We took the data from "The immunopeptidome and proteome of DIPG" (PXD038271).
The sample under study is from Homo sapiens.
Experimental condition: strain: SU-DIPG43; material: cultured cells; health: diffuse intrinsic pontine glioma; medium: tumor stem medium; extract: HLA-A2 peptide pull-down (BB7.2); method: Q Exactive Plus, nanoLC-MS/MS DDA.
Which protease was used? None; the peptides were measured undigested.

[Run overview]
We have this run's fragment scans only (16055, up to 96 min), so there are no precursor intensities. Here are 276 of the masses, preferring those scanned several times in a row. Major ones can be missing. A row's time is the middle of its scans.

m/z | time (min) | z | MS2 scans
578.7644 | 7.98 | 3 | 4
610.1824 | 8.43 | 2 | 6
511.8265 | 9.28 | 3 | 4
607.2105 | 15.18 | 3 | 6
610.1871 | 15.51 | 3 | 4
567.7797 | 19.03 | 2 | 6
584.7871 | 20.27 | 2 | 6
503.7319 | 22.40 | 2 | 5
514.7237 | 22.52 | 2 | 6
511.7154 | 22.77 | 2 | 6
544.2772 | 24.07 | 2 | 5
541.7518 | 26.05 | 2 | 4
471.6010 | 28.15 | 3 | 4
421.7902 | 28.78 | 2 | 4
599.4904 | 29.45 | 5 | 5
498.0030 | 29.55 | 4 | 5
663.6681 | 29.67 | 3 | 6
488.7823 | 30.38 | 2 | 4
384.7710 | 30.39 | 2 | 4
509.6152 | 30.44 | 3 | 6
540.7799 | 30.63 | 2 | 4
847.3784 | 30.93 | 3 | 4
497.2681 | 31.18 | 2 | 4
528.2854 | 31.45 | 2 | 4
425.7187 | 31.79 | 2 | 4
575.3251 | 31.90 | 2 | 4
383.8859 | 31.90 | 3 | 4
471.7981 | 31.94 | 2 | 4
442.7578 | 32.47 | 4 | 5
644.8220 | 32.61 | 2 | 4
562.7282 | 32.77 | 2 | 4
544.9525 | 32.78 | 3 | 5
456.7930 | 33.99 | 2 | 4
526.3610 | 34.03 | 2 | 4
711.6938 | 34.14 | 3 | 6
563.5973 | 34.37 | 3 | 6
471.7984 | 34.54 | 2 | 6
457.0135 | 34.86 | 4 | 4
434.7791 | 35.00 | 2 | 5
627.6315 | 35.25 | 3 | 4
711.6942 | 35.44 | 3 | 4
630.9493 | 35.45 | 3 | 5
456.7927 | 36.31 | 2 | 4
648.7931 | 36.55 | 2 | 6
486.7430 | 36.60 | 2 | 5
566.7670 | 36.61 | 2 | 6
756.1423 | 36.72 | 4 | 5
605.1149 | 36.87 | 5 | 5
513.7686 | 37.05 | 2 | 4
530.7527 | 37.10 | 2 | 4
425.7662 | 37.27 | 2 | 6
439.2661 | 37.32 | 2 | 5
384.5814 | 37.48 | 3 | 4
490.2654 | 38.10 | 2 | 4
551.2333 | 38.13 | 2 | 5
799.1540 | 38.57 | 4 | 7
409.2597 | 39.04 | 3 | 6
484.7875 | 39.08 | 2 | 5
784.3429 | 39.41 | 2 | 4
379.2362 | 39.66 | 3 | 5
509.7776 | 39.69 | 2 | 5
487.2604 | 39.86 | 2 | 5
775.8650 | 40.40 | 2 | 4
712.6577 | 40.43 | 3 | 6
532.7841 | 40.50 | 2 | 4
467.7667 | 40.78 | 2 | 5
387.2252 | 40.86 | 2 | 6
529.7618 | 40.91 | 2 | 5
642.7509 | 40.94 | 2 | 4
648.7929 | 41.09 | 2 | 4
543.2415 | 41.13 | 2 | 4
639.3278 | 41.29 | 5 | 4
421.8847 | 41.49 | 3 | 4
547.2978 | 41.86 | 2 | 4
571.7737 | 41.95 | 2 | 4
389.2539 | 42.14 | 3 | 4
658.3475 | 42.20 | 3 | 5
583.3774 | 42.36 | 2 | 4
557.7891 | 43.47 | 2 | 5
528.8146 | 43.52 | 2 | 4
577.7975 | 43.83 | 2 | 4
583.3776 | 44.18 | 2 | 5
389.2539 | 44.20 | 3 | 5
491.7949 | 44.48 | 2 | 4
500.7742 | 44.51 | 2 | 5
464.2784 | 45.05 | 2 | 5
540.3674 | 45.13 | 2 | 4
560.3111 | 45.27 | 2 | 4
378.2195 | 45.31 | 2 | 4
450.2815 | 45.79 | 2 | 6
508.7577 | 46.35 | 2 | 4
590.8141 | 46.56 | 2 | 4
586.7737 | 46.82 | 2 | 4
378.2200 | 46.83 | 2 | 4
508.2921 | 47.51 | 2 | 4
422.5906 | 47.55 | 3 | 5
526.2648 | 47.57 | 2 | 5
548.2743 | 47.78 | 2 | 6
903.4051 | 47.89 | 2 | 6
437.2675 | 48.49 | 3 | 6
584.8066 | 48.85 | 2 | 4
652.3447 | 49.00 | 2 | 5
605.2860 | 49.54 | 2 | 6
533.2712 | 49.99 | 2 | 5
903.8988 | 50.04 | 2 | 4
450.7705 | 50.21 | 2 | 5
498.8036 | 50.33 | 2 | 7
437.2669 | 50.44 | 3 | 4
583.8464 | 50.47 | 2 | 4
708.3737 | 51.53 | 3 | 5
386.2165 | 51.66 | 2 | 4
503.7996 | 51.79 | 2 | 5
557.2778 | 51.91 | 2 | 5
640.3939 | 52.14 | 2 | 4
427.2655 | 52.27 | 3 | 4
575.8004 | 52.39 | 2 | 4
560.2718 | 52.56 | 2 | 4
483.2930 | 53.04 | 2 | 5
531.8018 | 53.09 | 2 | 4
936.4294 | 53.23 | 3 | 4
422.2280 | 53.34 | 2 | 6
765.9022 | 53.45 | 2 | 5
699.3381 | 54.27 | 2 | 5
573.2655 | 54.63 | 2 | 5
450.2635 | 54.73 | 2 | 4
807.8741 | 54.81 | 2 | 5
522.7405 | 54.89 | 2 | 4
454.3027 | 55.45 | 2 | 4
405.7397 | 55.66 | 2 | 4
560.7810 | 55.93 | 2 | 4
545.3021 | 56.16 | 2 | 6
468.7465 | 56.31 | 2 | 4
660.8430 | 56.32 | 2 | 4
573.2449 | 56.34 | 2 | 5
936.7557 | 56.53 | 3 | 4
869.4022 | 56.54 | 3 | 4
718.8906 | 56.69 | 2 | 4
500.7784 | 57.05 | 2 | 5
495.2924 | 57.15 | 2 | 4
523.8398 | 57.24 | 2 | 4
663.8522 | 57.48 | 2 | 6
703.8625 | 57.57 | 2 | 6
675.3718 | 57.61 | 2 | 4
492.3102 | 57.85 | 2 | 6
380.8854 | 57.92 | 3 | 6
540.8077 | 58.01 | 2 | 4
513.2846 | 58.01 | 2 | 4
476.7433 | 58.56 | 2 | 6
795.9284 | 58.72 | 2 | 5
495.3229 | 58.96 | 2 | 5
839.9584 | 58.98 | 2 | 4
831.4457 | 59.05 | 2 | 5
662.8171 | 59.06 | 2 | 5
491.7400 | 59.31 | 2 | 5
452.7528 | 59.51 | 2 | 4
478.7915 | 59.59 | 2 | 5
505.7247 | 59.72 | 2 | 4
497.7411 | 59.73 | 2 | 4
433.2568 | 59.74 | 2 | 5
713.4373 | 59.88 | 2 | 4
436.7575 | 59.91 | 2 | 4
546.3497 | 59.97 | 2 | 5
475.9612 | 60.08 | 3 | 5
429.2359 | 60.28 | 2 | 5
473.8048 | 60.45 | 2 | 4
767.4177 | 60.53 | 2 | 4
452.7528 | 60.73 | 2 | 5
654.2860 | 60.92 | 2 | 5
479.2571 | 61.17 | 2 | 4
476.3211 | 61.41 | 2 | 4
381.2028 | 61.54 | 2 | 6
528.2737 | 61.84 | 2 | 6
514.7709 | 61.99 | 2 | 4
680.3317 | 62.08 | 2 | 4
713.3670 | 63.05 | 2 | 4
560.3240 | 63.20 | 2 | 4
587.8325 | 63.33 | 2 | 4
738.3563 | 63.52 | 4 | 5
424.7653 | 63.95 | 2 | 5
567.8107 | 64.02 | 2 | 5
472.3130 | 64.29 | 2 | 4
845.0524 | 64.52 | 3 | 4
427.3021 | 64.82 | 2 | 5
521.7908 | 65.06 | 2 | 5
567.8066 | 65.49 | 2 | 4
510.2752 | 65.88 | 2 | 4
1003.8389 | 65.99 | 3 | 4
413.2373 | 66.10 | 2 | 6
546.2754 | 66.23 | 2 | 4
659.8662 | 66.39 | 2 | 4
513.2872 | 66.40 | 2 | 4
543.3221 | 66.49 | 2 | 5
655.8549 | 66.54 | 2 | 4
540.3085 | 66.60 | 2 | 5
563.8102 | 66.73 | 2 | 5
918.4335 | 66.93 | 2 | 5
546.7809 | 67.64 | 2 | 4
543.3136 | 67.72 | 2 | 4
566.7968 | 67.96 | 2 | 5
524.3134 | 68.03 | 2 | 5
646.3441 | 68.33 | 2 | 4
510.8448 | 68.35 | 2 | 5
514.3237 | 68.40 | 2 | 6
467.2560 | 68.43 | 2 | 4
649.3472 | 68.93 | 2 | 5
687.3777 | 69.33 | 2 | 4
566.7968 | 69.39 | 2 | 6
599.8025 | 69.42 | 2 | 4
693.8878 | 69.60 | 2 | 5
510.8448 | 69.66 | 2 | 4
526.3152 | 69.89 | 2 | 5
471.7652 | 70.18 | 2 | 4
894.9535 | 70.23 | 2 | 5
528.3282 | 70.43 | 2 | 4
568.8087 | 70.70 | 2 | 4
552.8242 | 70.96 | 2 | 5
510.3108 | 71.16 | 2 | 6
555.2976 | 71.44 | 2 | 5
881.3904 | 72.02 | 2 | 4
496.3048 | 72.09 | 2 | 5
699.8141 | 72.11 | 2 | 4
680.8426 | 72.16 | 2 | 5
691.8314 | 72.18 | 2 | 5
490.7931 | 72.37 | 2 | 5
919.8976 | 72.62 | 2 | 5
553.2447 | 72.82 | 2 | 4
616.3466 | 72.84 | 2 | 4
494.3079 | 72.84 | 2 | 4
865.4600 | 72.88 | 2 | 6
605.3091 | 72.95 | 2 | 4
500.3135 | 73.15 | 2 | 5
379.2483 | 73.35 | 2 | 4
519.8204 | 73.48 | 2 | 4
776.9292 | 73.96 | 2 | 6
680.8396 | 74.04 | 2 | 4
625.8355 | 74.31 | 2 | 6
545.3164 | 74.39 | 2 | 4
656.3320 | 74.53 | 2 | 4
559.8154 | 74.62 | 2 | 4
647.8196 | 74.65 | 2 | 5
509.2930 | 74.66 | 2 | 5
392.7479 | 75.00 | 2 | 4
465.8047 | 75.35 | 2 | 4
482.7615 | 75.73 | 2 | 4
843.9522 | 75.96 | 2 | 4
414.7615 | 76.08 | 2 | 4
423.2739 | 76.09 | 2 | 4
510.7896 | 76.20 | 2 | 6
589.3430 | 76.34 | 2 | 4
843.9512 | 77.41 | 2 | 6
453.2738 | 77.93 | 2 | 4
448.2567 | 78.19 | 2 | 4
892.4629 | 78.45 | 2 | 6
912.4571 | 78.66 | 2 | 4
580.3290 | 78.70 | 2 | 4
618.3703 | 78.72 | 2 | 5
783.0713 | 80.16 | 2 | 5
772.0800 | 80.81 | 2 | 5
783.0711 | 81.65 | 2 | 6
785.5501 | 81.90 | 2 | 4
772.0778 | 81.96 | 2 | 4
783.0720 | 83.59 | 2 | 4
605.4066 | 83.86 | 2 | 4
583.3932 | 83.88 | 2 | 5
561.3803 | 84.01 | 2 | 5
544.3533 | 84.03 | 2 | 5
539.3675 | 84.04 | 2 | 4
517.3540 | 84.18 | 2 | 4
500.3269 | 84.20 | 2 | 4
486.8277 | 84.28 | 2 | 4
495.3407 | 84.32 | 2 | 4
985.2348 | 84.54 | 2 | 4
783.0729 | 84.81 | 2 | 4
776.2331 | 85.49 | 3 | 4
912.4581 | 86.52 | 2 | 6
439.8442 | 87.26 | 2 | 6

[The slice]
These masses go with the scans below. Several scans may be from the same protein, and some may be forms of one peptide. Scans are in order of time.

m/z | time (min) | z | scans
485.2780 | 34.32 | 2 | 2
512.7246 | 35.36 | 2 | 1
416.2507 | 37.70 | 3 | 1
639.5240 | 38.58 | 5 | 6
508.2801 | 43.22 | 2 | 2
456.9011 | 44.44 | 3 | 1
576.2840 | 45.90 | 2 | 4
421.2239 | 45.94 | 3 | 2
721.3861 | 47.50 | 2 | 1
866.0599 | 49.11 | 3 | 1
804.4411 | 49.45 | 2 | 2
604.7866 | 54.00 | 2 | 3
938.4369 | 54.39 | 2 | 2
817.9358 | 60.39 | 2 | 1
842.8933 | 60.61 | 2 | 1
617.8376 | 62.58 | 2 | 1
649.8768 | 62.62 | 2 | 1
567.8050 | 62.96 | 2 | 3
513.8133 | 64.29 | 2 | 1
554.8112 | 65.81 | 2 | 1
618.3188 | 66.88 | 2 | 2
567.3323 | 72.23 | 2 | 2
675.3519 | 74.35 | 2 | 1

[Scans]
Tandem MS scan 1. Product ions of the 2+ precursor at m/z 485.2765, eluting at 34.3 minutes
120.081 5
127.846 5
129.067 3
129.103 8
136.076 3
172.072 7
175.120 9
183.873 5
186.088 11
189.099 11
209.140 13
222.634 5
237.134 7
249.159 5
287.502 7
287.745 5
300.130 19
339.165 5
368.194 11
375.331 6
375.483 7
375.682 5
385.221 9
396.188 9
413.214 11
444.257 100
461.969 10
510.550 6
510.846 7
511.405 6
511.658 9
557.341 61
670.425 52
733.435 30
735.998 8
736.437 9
Candidate peptides:
1. GGGQIIPTAR, probability 95%
Source protein: Elongation factor 2 (EEF2, P13639) (or a close relative)
Peak labels: 172.072 (b3) | 175.120 (y1) | 186.088 (internal-GQ) | 300.130 (b4) | 385.221 (a5) | 396.188 (b5-NH3) | 413.214 (b5) | 444.257 (y4) | 557.341 (y5) | 670.425 (y6)

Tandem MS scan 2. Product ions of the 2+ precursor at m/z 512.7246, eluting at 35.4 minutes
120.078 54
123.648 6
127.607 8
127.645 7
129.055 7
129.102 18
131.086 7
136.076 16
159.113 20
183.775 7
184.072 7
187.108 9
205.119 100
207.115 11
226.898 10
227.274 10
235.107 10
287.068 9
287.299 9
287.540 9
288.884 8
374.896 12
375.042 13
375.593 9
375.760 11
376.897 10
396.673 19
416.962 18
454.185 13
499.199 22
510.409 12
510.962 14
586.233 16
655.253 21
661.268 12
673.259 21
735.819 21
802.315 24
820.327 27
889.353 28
Candidate peptides:
1. VM[+15.9949]HDSSFSV, probability 90%
Source protein: Activity-dependent neuroprotector homeobox protein 2 (ADNP2, Q6IQ32)
Peak labels: 120.078 (immonium F) | 187.108 (y2-H2O) | 205.119 (y2) | 207.115 (internal-SF-CO) | 235.107 (internal-SF) | 454.185 (b8(2+)) | 499.199 (b4) | 586.233 (b5) | 655.253 (b6-H2O) | 673.259 (b6) | 802.315 (b7-H2O) | 820.327 (b7) | 889.353 (b8-H2O)

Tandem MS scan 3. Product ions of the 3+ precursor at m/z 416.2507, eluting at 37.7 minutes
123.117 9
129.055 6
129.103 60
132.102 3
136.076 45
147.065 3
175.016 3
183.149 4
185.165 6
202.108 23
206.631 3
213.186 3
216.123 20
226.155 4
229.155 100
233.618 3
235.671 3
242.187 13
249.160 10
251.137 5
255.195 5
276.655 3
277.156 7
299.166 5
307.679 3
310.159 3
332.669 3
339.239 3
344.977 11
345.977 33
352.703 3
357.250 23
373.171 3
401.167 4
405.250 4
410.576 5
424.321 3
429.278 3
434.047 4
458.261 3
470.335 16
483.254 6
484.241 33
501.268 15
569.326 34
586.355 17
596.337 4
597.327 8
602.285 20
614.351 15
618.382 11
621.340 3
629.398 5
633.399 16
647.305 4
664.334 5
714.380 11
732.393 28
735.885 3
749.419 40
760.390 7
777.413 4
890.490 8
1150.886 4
Candidate peptides:
1. KKEDLYLKPI, probability 99%
Source protein: Elongation factor 2 (EEF2, P13639)
Peak labels: 129.103 (b2(2+)) | 132.102 (y1) | 136.076 (immonium Y) | 226.155 (internal-KP) | 229.155 (y2) | 235.671 (y4(2+)) | 242.187 (internal-LK) | 249.160 (internal-LY-CO) | 251.137 (b4(2+)) | 277.156 (internal-LY) | 299.166 (b5-NH3(2+)) | 307.679 (b5(2+)) | 339.239 (y3-H2O) | 357.250 (y3) | 373.171 (internal-KED) | 405.250 (internal-YLK) | 410.576 (p-NH3(3+)) | 470.335 (y4) | 483.254 (b4-H2O) | 484.241 (b4-NH3) | 501.268 (b4) | 586.355 (a5) | 596.337 (b5-H2O) | 597.327 (b5-NH3) | 614.351 (b5) | 633.399 (y5) | 749.419 (a6) | 760.390 (b6-NH3) | 777.413 (b6) | 890.490 (b7)

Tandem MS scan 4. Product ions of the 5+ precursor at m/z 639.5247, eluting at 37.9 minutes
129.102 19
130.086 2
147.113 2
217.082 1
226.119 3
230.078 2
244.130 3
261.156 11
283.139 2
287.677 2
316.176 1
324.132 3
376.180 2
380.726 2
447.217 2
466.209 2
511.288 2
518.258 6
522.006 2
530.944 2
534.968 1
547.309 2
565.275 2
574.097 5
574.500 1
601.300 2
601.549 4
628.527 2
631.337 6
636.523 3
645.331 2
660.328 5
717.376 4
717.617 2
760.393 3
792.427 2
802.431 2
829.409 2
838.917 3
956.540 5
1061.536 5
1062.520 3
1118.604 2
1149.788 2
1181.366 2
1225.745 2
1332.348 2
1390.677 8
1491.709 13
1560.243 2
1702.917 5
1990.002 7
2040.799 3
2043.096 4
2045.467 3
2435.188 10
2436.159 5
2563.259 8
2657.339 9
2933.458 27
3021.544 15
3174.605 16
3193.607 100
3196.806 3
Candidate peptides: none found

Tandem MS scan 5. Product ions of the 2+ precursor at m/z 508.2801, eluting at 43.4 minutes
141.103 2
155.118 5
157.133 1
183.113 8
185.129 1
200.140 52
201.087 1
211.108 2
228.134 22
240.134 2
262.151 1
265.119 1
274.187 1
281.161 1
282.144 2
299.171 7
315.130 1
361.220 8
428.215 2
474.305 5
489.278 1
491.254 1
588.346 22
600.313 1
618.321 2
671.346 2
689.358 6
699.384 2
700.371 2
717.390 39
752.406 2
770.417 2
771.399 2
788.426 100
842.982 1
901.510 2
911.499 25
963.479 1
Candidate peptides:
1. NLAENISRV, probability 99%
Source protein: Glycogen phosphorylase, brain form (PYGB, P11216) (or a close relative)
Peak labels: 157.133 (internal-LA-CO) | 185.129 (internal-LA) | 200.140 (a2) | 201.087 (internal-AE) | 211.108 (b2-NH3) | 228.134 (b2) | 274.187 (y2) | 281.161 (b3-H2O) | 282.144 (b3-NH3) | 299.171 (b3) | 315.130 (internal-AEN) | 361.220 (y3) | 428.215 (b4) | 474.305 (y4) | 588.346 (y5) | 699.384 (y6-H2O) | 717.390 (y6) | 770.417 (y7-H2O) | 771.399 (y7-NH3) | 788.426 (y7) | 901.510 (y8)

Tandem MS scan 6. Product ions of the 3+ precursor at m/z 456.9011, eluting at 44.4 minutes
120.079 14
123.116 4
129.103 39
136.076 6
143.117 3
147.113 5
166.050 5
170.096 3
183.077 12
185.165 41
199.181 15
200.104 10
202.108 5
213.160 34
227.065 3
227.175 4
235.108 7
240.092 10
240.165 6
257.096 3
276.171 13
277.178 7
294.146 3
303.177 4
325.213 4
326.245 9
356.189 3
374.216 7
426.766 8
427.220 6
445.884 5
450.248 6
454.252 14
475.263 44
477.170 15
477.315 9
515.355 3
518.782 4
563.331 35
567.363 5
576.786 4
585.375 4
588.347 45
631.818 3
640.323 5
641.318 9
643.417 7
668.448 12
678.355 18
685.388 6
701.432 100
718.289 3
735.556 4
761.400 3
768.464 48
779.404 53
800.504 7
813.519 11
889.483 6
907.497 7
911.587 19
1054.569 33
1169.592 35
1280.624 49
Candidate peptides:
1. AQDFKTDLRFQ, probability 99%
Source protein: Histone H3.3 (H3-3A, P84243) (or a close relative)
Peak labels: 120.079 (immonium F) | 183.077 (b2-NH3) | 200.104 (b2) | 294.146 (y2) | 450.248 (y3) | 454.252 (y7(2+)) | 518.782 (y8-H2O(2+)) | 563.331 (y4) | 576.786 (y9-NH3(2+)) | 640.323 (y10-H2O(2+)) | 678.355 (y5) | 761.400 (y6-H2O) | 779.404 (y6) | 889.483 (y7-H2O) | 907.497 (y7) | 1054.569 (y8) | 1169.592 (y9) | 1280.624 (y10-NH3)
Probably co-isolated: LVIITAGAR (2+, m/z 457.30): 213.160 (b2) | 303.177 (y3) | 326.245 (b3) | 374.216 (y4) | 475.263 (y5) | 588.347 (y6) | 701.432 (y7) | 800.504 (y8)

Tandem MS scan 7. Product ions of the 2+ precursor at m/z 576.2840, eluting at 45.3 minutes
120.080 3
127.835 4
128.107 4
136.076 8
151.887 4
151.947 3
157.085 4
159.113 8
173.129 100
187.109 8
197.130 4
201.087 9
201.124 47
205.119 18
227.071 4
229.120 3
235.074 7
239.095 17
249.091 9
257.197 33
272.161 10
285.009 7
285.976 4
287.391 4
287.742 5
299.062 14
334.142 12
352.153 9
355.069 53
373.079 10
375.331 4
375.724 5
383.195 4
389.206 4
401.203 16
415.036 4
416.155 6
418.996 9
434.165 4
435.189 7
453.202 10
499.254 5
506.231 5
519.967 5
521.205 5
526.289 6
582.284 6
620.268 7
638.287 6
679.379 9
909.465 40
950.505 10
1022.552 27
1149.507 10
Candidate peptides:
1. TVAEINATM[+15.9949]SV, probability 99%
Source protein: Septin-11 (SEPTIN11, Q9NVA2)
Peak labels: 173.129 (a2) | 187.109 (y2-H2O) | 201.087 (internal-AE) | 201.124 (b2) | 205.119 (y2) | 235.074 (internal-M[+15.9949]S) | 249.091 (internal-TM[+15.9949]) | 272.161 (b3) | 334.142 (y3-H2O) | 352.153 (y3) | 383.195 (b4-H2O) | 389.206 (y4-CH4SO) | 401.203 (b4) | 435.189 (y4-H2O) | 453.202 (y4) | 506.231 (y5-H2O) | 620.268 (y6-H2O) | 638.287 (y6)

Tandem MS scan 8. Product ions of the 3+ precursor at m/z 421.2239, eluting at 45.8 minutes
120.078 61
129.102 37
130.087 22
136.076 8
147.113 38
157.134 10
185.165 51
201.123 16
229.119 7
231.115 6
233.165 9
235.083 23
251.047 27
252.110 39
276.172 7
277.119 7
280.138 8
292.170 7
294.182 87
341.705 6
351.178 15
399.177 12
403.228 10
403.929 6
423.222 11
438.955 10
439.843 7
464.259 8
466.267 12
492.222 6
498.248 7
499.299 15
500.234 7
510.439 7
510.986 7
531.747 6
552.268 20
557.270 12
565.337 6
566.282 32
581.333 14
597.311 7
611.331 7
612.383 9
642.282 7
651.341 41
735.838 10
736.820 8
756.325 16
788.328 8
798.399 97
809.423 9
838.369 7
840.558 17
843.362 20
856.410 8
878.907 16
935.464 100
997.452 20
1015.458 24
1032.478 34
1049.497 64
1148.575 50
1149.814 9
Candidate peptides:
1. LVNHFVEEFK, probability 99%
Source protein: Heat shock 70 kDa protein 1A (HSPA1A, P0DMV8)
Peak labels: 129.102 (y1-H2O) | 130.087 (y1-NH3) | 147.113 (y1) | 185.165 (a2) | 201.123 (internal-VE-CO) | 229.119 (internal-VE) | 252.110 (internal-NH) | 276.172 (y2-H2O) | 277.119 (internal-EF) | 294.182 (y2) | 351.178 (internal-VNH) | 399.177 (internal-NHF) | 423.222 (y3) | 464.259 (b4) | 498.248 (internal-VNHF) | 552.268 (y4) | 566.282 (y9-NH3(2+)) | 611.331 (b5) | 651.341 (y5) | 798.399 (y6) | 935.464 (y7) | 1032.478 (y8-NH3) | 1049.497 (y8) | 1148.575 (y9)

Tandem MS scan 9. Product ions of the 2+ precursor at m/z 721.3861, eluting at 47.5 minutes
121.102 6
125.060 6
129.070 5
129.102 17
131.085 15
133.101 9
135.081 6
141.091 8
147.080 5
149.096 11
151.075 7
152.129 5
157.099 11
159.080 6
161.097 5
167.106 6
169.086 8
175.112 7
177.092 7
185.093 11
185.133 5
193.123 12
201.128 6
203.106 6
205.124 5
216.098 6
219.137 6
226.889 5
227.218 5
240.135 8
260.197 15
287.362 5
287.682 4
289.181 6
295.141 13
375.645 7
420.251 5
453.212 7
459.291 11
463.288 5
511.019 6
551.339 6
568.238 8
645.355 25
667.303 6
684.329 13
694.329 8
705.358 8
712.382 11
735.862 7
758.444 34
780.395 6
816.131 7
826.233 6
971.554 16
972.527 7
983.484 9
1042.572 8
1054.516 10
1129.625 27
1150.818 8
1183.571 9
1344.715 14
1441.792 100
Candidate peptides:
1. PSQSANVLGEAQKL, probability 99%
Source protein: Immunoglobulin G-binding protein A (spa, P38507, Staphylococcus aureus), a common contaminant
Peak labels: 157.099 (a2) | 185.093 (b2) | 260.197 (y2) | 295.141 (b3-H2O) | 420.251 (y8-H2O(2+)) | 453.212 (b5-H2O) | 459.291 (y4) | 568.238 (b6-NH3) | 645.355 (y6) | 667.303 (b7-NH3) | 684.329 (b7) | 712.382 (p-H2O(2+)) | 758.444 (y7) | 780.395 (b8-NH3) | 971.554 (y9) | 983.484 (b10) | 1054.516 (b11) | 1129.625 (y11) | 1344.715 (y13)

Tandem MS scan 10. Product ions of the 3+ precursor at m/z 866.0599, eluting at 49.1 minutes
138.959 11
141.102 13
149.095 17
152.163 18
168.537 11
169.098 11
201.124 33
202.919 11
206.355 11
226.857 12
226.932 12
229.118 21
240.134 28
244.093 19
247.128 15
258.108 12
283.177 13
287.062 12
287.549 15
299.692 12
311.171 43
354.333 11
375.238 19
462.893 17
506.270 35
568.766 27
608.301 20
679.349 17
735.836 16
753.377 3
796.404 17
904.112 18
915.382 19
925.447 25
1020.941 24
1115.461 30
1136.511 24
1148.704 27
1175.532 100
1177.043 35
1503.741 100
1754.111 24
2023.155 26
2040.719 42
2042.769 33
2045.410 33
Candidate peptides:
1. PAAAPAEAEEQAVEARQEEEQDLD, probability 90%
Source protein: Matrix-remodeling-associated protein 7 (MXRA7, P84157)
Peak labels: 141.102 (a2) | 169.098 (b2) | 229.118 (y2-H2O) | 240.134 (b3) | 247.128 (y2) | 283.177 (a4) | 311.171 (b4) | 608.301 (b7) | 679.349 (b8) | 796.404 (b16(2+)) | 1136.511 (b12) | 1175.532 (b22(2+))

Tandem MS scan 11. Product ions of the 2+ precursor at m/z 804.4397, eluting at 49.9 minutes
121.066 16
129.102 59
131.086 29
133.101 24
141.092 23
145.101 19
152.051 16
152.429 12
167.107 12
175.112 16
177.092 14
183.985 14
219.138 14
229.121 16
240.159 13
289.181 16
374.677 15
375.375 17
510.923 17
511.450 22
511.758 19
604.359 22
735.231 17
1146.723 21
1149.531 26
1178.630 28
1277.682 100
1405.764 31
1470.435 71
Candidate peptides: no confident match

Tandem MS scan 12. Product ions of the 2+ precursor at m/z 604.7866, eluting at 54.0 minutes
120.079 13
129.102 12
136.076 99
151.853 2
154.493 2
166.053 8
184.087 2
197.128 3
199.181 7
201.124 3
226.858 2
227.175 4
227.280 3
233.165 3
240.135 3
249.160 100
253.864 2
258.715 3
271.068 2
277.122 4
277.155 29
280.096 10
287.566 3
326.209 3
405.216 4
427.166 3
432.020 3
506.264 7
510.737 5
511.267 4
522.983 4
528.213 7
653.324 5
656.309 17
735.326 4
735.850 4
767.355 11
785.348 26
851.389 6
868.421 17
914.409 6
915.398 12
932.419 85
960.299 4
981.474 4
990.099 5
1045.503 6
Candidate peptides:
1. YLFEKTFNM[+15.9949], probability 99%
Source protein: Heparan-sulfate 6-O-sulfotransferase 2 (HS6ST2, Q96MM7)
Peak labels: 120.079 (immonium F) | 136.076 (immonium Y) | 166.053 (y1) | 249.160 (a2) | 277.155 (b2) | 280.096 (y2) | 405.216 (internal-FEK) | 427.166 (y3) | 506.264 (internal-FEKT) | 528.213 (y4) | 656.309 (y5) | 785.348 (y6) | 868.421 (y7-CH4SO) | 914.409 (y7-H2O) | 915.398 (y7-NH3) | 932.419 (y7) | 1045.503 (y8)

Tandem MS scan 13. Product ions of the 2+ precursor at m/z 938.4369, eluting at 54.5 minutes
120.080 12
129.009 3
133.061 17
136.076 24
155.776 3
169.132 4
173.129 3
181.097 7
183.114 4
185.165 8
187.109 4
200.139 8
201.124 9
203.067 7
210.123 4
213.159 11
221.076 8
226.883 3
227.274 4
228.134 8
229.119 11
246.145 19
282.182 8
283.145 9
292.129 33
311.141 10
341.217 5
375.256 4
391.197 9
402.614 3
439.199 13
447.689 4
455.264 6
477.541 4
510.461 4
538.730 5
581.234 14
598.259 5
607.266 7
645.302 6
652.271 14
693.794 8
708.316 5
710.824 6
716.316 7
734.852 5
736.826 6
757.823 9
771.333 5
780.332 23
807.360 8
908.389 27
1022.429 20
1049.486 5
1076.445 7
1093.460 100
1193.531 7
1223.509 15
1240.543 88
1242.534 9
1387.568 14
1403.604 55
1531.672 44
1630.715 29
Candidate peptides:
1. AQHDEAQQNAFYQVLN, probability 99%
Source protein: Immunoglobulin G-binding protein A (spa, P38507, Staphylococcus aureus), a common contaminant
Peak labels: 120.080 (immonium F) | 133.061 (y1) | 136.076 (immonium Y) | 185.165 (internal-VL-CO) | 213.159 (internal-VL) | 228.134 (y2-H2O) | 229.119 (y2-NH3) | 246.145 (y2) | 283.145 (internal-FY-CO) | 292.129 (internal-YQ) | 311.141 (internal-FY) | 341.217 (internal-QVL) | 391.197 (internal-YQV) | 439.199 (internal-FYQ) | 455.264 (y4-H2O) | 538.730 (b10-NH3(2+)) | 581.234 (b5) | 652.271 (b6) | 693.794 (b12-NH3(2+)) | 757.823 (b13-NH3(2+)) | 780.332 (b7) | 807.360 (b14-NH3(2+)) | 908.389 (b8) | 1022.429 (b9) | 1076.445 (b10-NH3) | 1093.460 (b10) | 1223.509 (b11-NH3) | 1240.543 (b11) | 1403.604 (b12) | 1531.672 (b13) | 1630.715 (b14)

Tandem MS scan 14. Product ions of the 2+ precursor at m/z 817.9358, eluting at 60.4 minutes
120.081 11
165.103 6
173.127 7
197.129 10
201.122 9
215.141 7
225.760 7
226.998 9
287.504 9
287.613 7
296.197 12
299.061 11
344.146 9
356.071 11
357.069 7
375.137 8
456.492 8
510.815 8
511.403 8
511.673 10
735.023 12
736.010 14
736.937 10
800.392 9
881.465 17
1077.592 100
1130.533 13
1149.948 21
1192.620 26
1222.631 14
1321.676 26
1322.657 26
Candidate peptides:
1. LTVEDPVTVEYITR, probability 90%
Source protein: Proteasome subunit alpha type-7 (PSMA7, O14818) (or a close relative)
Peak labels: 173.127 (internal-TV-CO) | 197.129 (b2-H2O) | 201.122 (internal-TV) | 215.141 (b2) | 296.197 (b3-H2O) | 344.146 (internal-VED) | 881.465 (y7) | 1077.592 (y9) | 1192.620 (y10) | 1321.676 (y11)

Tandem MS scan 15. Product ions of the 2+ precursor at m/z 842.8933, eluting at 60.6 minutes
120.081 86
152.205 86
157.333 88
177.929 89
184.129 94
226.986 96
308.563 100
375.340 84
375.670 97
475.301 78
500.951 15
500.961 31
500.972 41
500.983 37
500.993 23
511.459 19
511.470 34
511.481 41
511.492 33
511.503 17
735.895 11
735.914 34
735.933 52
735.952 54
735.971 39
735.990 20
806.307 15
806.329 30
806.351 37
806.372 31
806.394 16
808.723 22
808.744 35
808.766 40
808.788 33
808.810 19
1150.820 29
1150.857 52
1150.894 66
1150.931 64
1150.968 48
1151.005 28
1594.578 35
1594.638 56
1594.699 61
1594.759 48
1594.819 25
Candidate peptides: none found

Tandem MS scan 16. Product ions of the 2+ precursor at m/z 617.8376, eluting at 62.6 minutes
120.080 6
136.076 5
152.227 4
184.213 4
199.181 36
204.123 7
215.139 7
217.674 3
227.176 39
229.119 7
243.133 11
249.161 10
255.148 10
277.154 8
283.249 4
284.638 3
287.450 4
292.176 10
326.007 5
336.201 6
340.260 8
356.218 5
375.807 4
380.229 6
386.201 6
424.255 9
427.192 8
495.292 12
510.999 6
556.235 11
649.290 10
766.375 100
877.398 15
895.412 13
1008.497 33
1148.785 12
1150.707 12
Candidate peptides:
1. LLLEPLEGDHV, probability 99%
Source protein: Tribbles homolog 2 (TRIB2, Q92519)
Peak labels: 199.181 (a2) | 215.139 (internal-LE-CO) | 227.176 (b2) | 243.133 (internal-LE) | 255.148 (y2) | 340.260 (b3) | 356.218 (internal-LLE) | 427.192 (y4) | 556.235 (y5) | 649.290 (internal-PLEGDH) | 766.375 (y7) | 877.398 (y8-H2O) | 895.412 (y8) | 1008.497 (y9)

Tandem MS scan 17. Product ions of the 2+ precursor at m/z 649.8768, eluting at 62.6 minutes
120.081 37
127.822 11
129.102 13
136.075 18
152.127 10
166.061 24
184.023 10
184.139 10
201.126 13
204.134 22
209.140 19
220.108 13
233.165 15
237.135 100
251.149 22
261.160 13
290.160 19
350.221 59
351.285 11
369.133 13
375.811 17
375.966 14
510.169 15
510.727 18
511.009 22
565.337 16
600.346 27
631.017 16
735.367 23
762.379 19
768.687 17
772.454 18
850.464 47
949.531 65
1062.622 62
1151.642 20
Candidate peptides:
1. VHLVGIDIFTGK, probability 98%
Source protein: Eukaryotic translation initiation factor 5A-1 (EIF5A, P63241) (or a close relative)
Peak labels: 120.081 (immonium F) | 129.102 (y1-H2O) | 204.134 (y2) | 209.140 (a2) | 233.165 (internal-IF-CO) | 237.135 (b2) | 251.149 (internal-HL) | 261.160 (internal-IF) | 350.221 (b3) | 565.337 (y5) | 600.346 (y11(2+)) | 850.464 (y8) | 949.531 (y9) | 1062.622 (y10)

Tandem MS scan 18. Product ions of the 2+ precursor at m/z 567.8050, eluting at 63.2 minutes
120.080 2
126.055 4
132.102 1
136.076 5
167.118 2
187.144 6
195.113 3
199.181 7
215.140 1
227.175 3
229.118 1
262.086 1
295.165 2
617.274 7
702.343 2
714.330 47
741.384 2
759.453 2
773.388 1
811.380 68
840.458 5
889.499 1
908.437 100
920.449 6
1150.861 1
Candidate peptides: not identified

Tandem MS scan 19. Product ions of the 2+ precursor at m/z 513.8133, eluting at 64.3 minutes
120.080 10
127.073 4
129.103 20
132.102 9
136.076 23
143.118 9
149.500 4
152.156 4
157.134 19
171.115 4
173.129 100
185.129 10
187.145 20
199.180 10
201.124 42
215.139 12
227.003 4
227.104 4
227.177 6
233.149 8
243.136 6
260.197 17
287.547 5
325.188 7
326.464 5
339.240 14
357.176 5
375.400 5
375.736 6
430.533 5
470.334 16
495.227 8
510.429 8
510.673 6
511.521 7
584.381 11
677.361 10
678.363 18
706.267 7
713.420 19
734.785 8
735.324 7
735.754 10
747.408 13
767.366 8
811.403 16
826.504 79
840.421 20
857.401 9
Candidate peptides:
1. SLLENPLKL, probability 99%
Source protein: Hepatic leukemia factor (HLF, Q16534)
Peak labels: 132.102 (y1) | 173.129 (a2) | 199.180 (internal-LL-CO) | 201.124 (b2) | 215.139 (internal-LE-CO) | 227.177 (internal-LL) | 243.136 (internal-LE) | 260.197 (y2) | 325.188 (internal-NPL) | 339.240 (internal-PLK) | 357.176 (internal-LEN) | 470.334 (y4) | 584.381 (y5) | 713.420 (y6) | 826.504 (y7)

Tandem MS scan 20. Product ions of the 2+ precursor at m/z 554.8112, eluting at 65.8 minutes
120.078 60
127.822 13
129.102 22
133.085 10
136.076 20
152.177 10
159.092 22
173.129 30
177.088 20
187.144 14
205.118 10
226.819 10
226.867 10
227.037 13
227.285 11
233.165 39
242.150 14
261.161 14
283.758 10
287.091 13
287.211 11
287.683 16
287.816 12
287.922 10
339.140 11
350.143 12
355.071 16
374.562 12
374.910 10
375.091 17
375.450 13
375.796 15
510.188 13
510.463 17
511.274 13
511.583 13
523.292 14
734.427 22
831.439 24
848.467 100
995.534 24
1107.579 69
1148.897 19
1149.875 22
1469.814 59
Candidate peptides: none found

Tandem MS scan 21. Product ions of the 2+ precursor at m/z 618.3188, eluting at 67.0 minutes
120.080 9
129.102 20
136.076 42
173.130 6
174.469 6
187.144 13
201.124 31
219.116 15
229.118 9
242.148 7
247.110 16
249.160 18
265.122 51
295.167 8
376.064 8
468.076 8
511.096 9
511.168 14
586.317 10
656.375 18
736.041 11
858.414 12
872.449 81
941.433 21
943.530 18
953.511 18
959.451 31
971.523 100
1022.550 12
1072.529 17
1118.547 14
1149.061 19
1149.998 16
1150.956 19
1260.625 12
Candidate peptides:
1. KLWDISEVM[+15.9949]V, probability 90%
Source protein: Retinol dehydrogenase 14 (RDH14, Q9HBH5)
Peak labels: 201.124 (y2-CH4SO) | 247.110 (y2-H2O) | 265.122 (y2) | 586.317 (p-CH4SO(2+)) | 656.375 (b5) | 872.449 (b7) | 953.511 (b8-H2O) | 971.523 (b8) | 1118.547 (b9)

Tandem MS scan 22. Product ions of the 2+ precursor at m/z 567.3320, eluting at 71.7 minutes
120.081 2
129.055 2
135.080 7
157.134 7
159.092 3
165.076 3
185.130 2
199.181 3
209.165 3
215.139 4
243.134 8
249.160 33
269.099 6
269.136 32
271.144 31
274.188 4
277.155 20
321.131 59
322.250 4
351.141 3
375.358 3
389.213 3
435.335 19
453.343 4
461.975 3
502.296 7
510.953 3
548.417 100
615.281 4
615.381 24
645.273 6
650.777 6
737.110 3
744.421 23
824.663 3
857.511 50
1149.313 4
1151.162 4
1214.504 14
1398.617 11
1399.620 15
Candidate peptides:
1. YLIELIDRV, probability 99%
Source protein: Disintegrin and metalloproteinase domain-containing protein 17 (ADAM17, P78536)
Peak labels: 249.160 (a2) | 274.188 (y2) | 277.155 (b2) | 389.213 (y3) | 502.296 (y4) | 615.381 (y5) | 744.421 (y6) | 857.511 (y7)

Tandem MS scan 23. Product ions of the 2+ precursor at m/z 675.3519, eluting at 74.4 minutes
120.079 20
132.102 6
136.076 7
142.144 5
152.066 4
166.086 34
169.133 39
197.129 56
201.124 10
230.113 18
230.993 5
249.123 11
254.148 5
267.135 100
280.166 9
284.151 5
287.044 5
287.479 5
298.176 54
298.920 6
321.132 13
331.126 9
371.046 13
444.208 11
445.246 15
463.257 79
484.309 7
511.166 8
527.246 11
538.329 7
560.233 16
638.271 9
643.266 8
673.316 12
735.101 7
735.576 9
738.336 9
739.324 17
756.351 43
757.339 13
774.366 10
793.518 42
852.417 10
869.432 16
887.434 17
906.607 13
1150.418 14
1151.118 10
Candidate peptides:
1. TQSNEITIPVTF, probability 99%
Source protein: Heat shock protein beta-1 (HSPB1, P04792)
Peak labels: 120.079 (immonium F) | 166.086 (y1) | 169.133 (internal-PV-CO) | 197.129 (internal-PV) | 201.124 (internal-VT) | 230.113 (b2) | 249.123 (y2-H2O) | 267.135 (y2) | 280.166 (internal-PVT-H2O) | 298.176 (internal-PVT) | 331.126 (internal-SNE) | 444.208 (internal-SNEI) | 445.246 (y4-H2O) | 463.257 (y4) | 560.233 (b5) | 673.316 (b6) | 756.351 (b7-H2O) | 757.339 (b7-NH3) | 774.366 (b7) | 869.432 (b8-H2O) | 887.434 (b8)

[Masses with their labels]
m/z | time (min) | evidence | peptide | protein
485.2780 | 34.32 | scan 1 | GGGQIIPTAR | EEF2 (or a close relative)
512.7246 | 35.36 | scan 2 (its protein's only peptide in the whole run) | VM[+15.9949]HDSSFSV | ADNP2 (rests on one peptide)
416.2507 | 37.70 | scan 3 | KKEDLYLKPI | EEF2
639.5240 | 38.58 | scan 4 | unknown | -
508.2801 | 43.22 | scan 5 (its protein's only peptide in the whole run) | NLAENISRV | PYGB (or a close relative) (rests on one peptide)
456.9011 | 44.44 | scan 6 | AQDFKTDLRFQ | H3-3A (or a close relative)
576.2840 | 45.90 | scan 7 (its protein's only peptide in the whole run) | TVAEINATM[+15.9949]SV | SEPTIN11 (rests on one peptide)
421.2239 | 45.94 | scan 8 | LVNHFVEEFK | HSPA1A
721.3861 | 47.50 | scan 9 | PSQSANVLGEAQKL | spa of Staphylococcus aureus, a contaminant
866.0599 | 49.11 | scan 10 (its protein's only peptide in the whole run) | PAAAPAEAEEQAVEARQEEEQDLD | MXRA7 (rests on one peptide)
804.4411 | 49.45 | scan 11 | unknown | -
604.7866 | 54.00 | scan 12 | YLFEKTFNM[+15.9949] | HS6ST2
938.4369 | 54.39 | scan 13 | AQHDEAQQNAFYQVLN | spa of Staphylococcus aureus, a contaminant
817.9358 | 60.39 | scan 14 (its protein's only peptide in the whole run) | LTVEDPVTVEYITR | PSMA7 (or a close relative) (rests on one peptide)
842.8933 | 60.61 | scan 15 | unknown | -
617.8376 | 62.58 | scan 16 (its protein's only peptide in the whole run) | LLLEPLEGDHV | TRIB2 (rests on one peptide)
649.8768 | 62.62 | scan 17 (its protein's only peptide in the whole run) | VHLVGIDIFTGK | EIF5A (or a close relative) (rests on one peptide)
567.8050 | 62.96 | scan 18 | unknown | -
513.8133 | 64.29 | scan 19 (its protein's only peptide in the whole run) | SLLENPLKL | HLF (rests on one peptide)
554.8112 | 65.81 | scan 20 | unknown | -
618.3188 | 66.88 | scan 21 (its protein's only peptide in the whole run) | KLWDISEVM[+15.9949]V | RDH14 (rests on one peptide)
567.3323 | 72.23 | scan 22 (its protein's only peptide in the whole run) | YLIELIDRV | ADAM17 (rests on one peptide)
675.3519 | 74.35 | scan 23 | TQSNEITIPVTF | HSPB1

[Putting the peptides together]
- Scans 1 and 3: 2 peptides of Elongation factor 2 (EEF2, P13639). These scans cover residues 438-447 and 717-726 of its 858 residues. 1 of the peptides could also come from a close relative.
- Scans 9 and 13: 2 peptides of Immunoglobulin G-binding protein A (spa, P38507, Staphylococcus aureus), a common contaminant. These scans cover residues 37-52 and 72-85 of its 508 residues.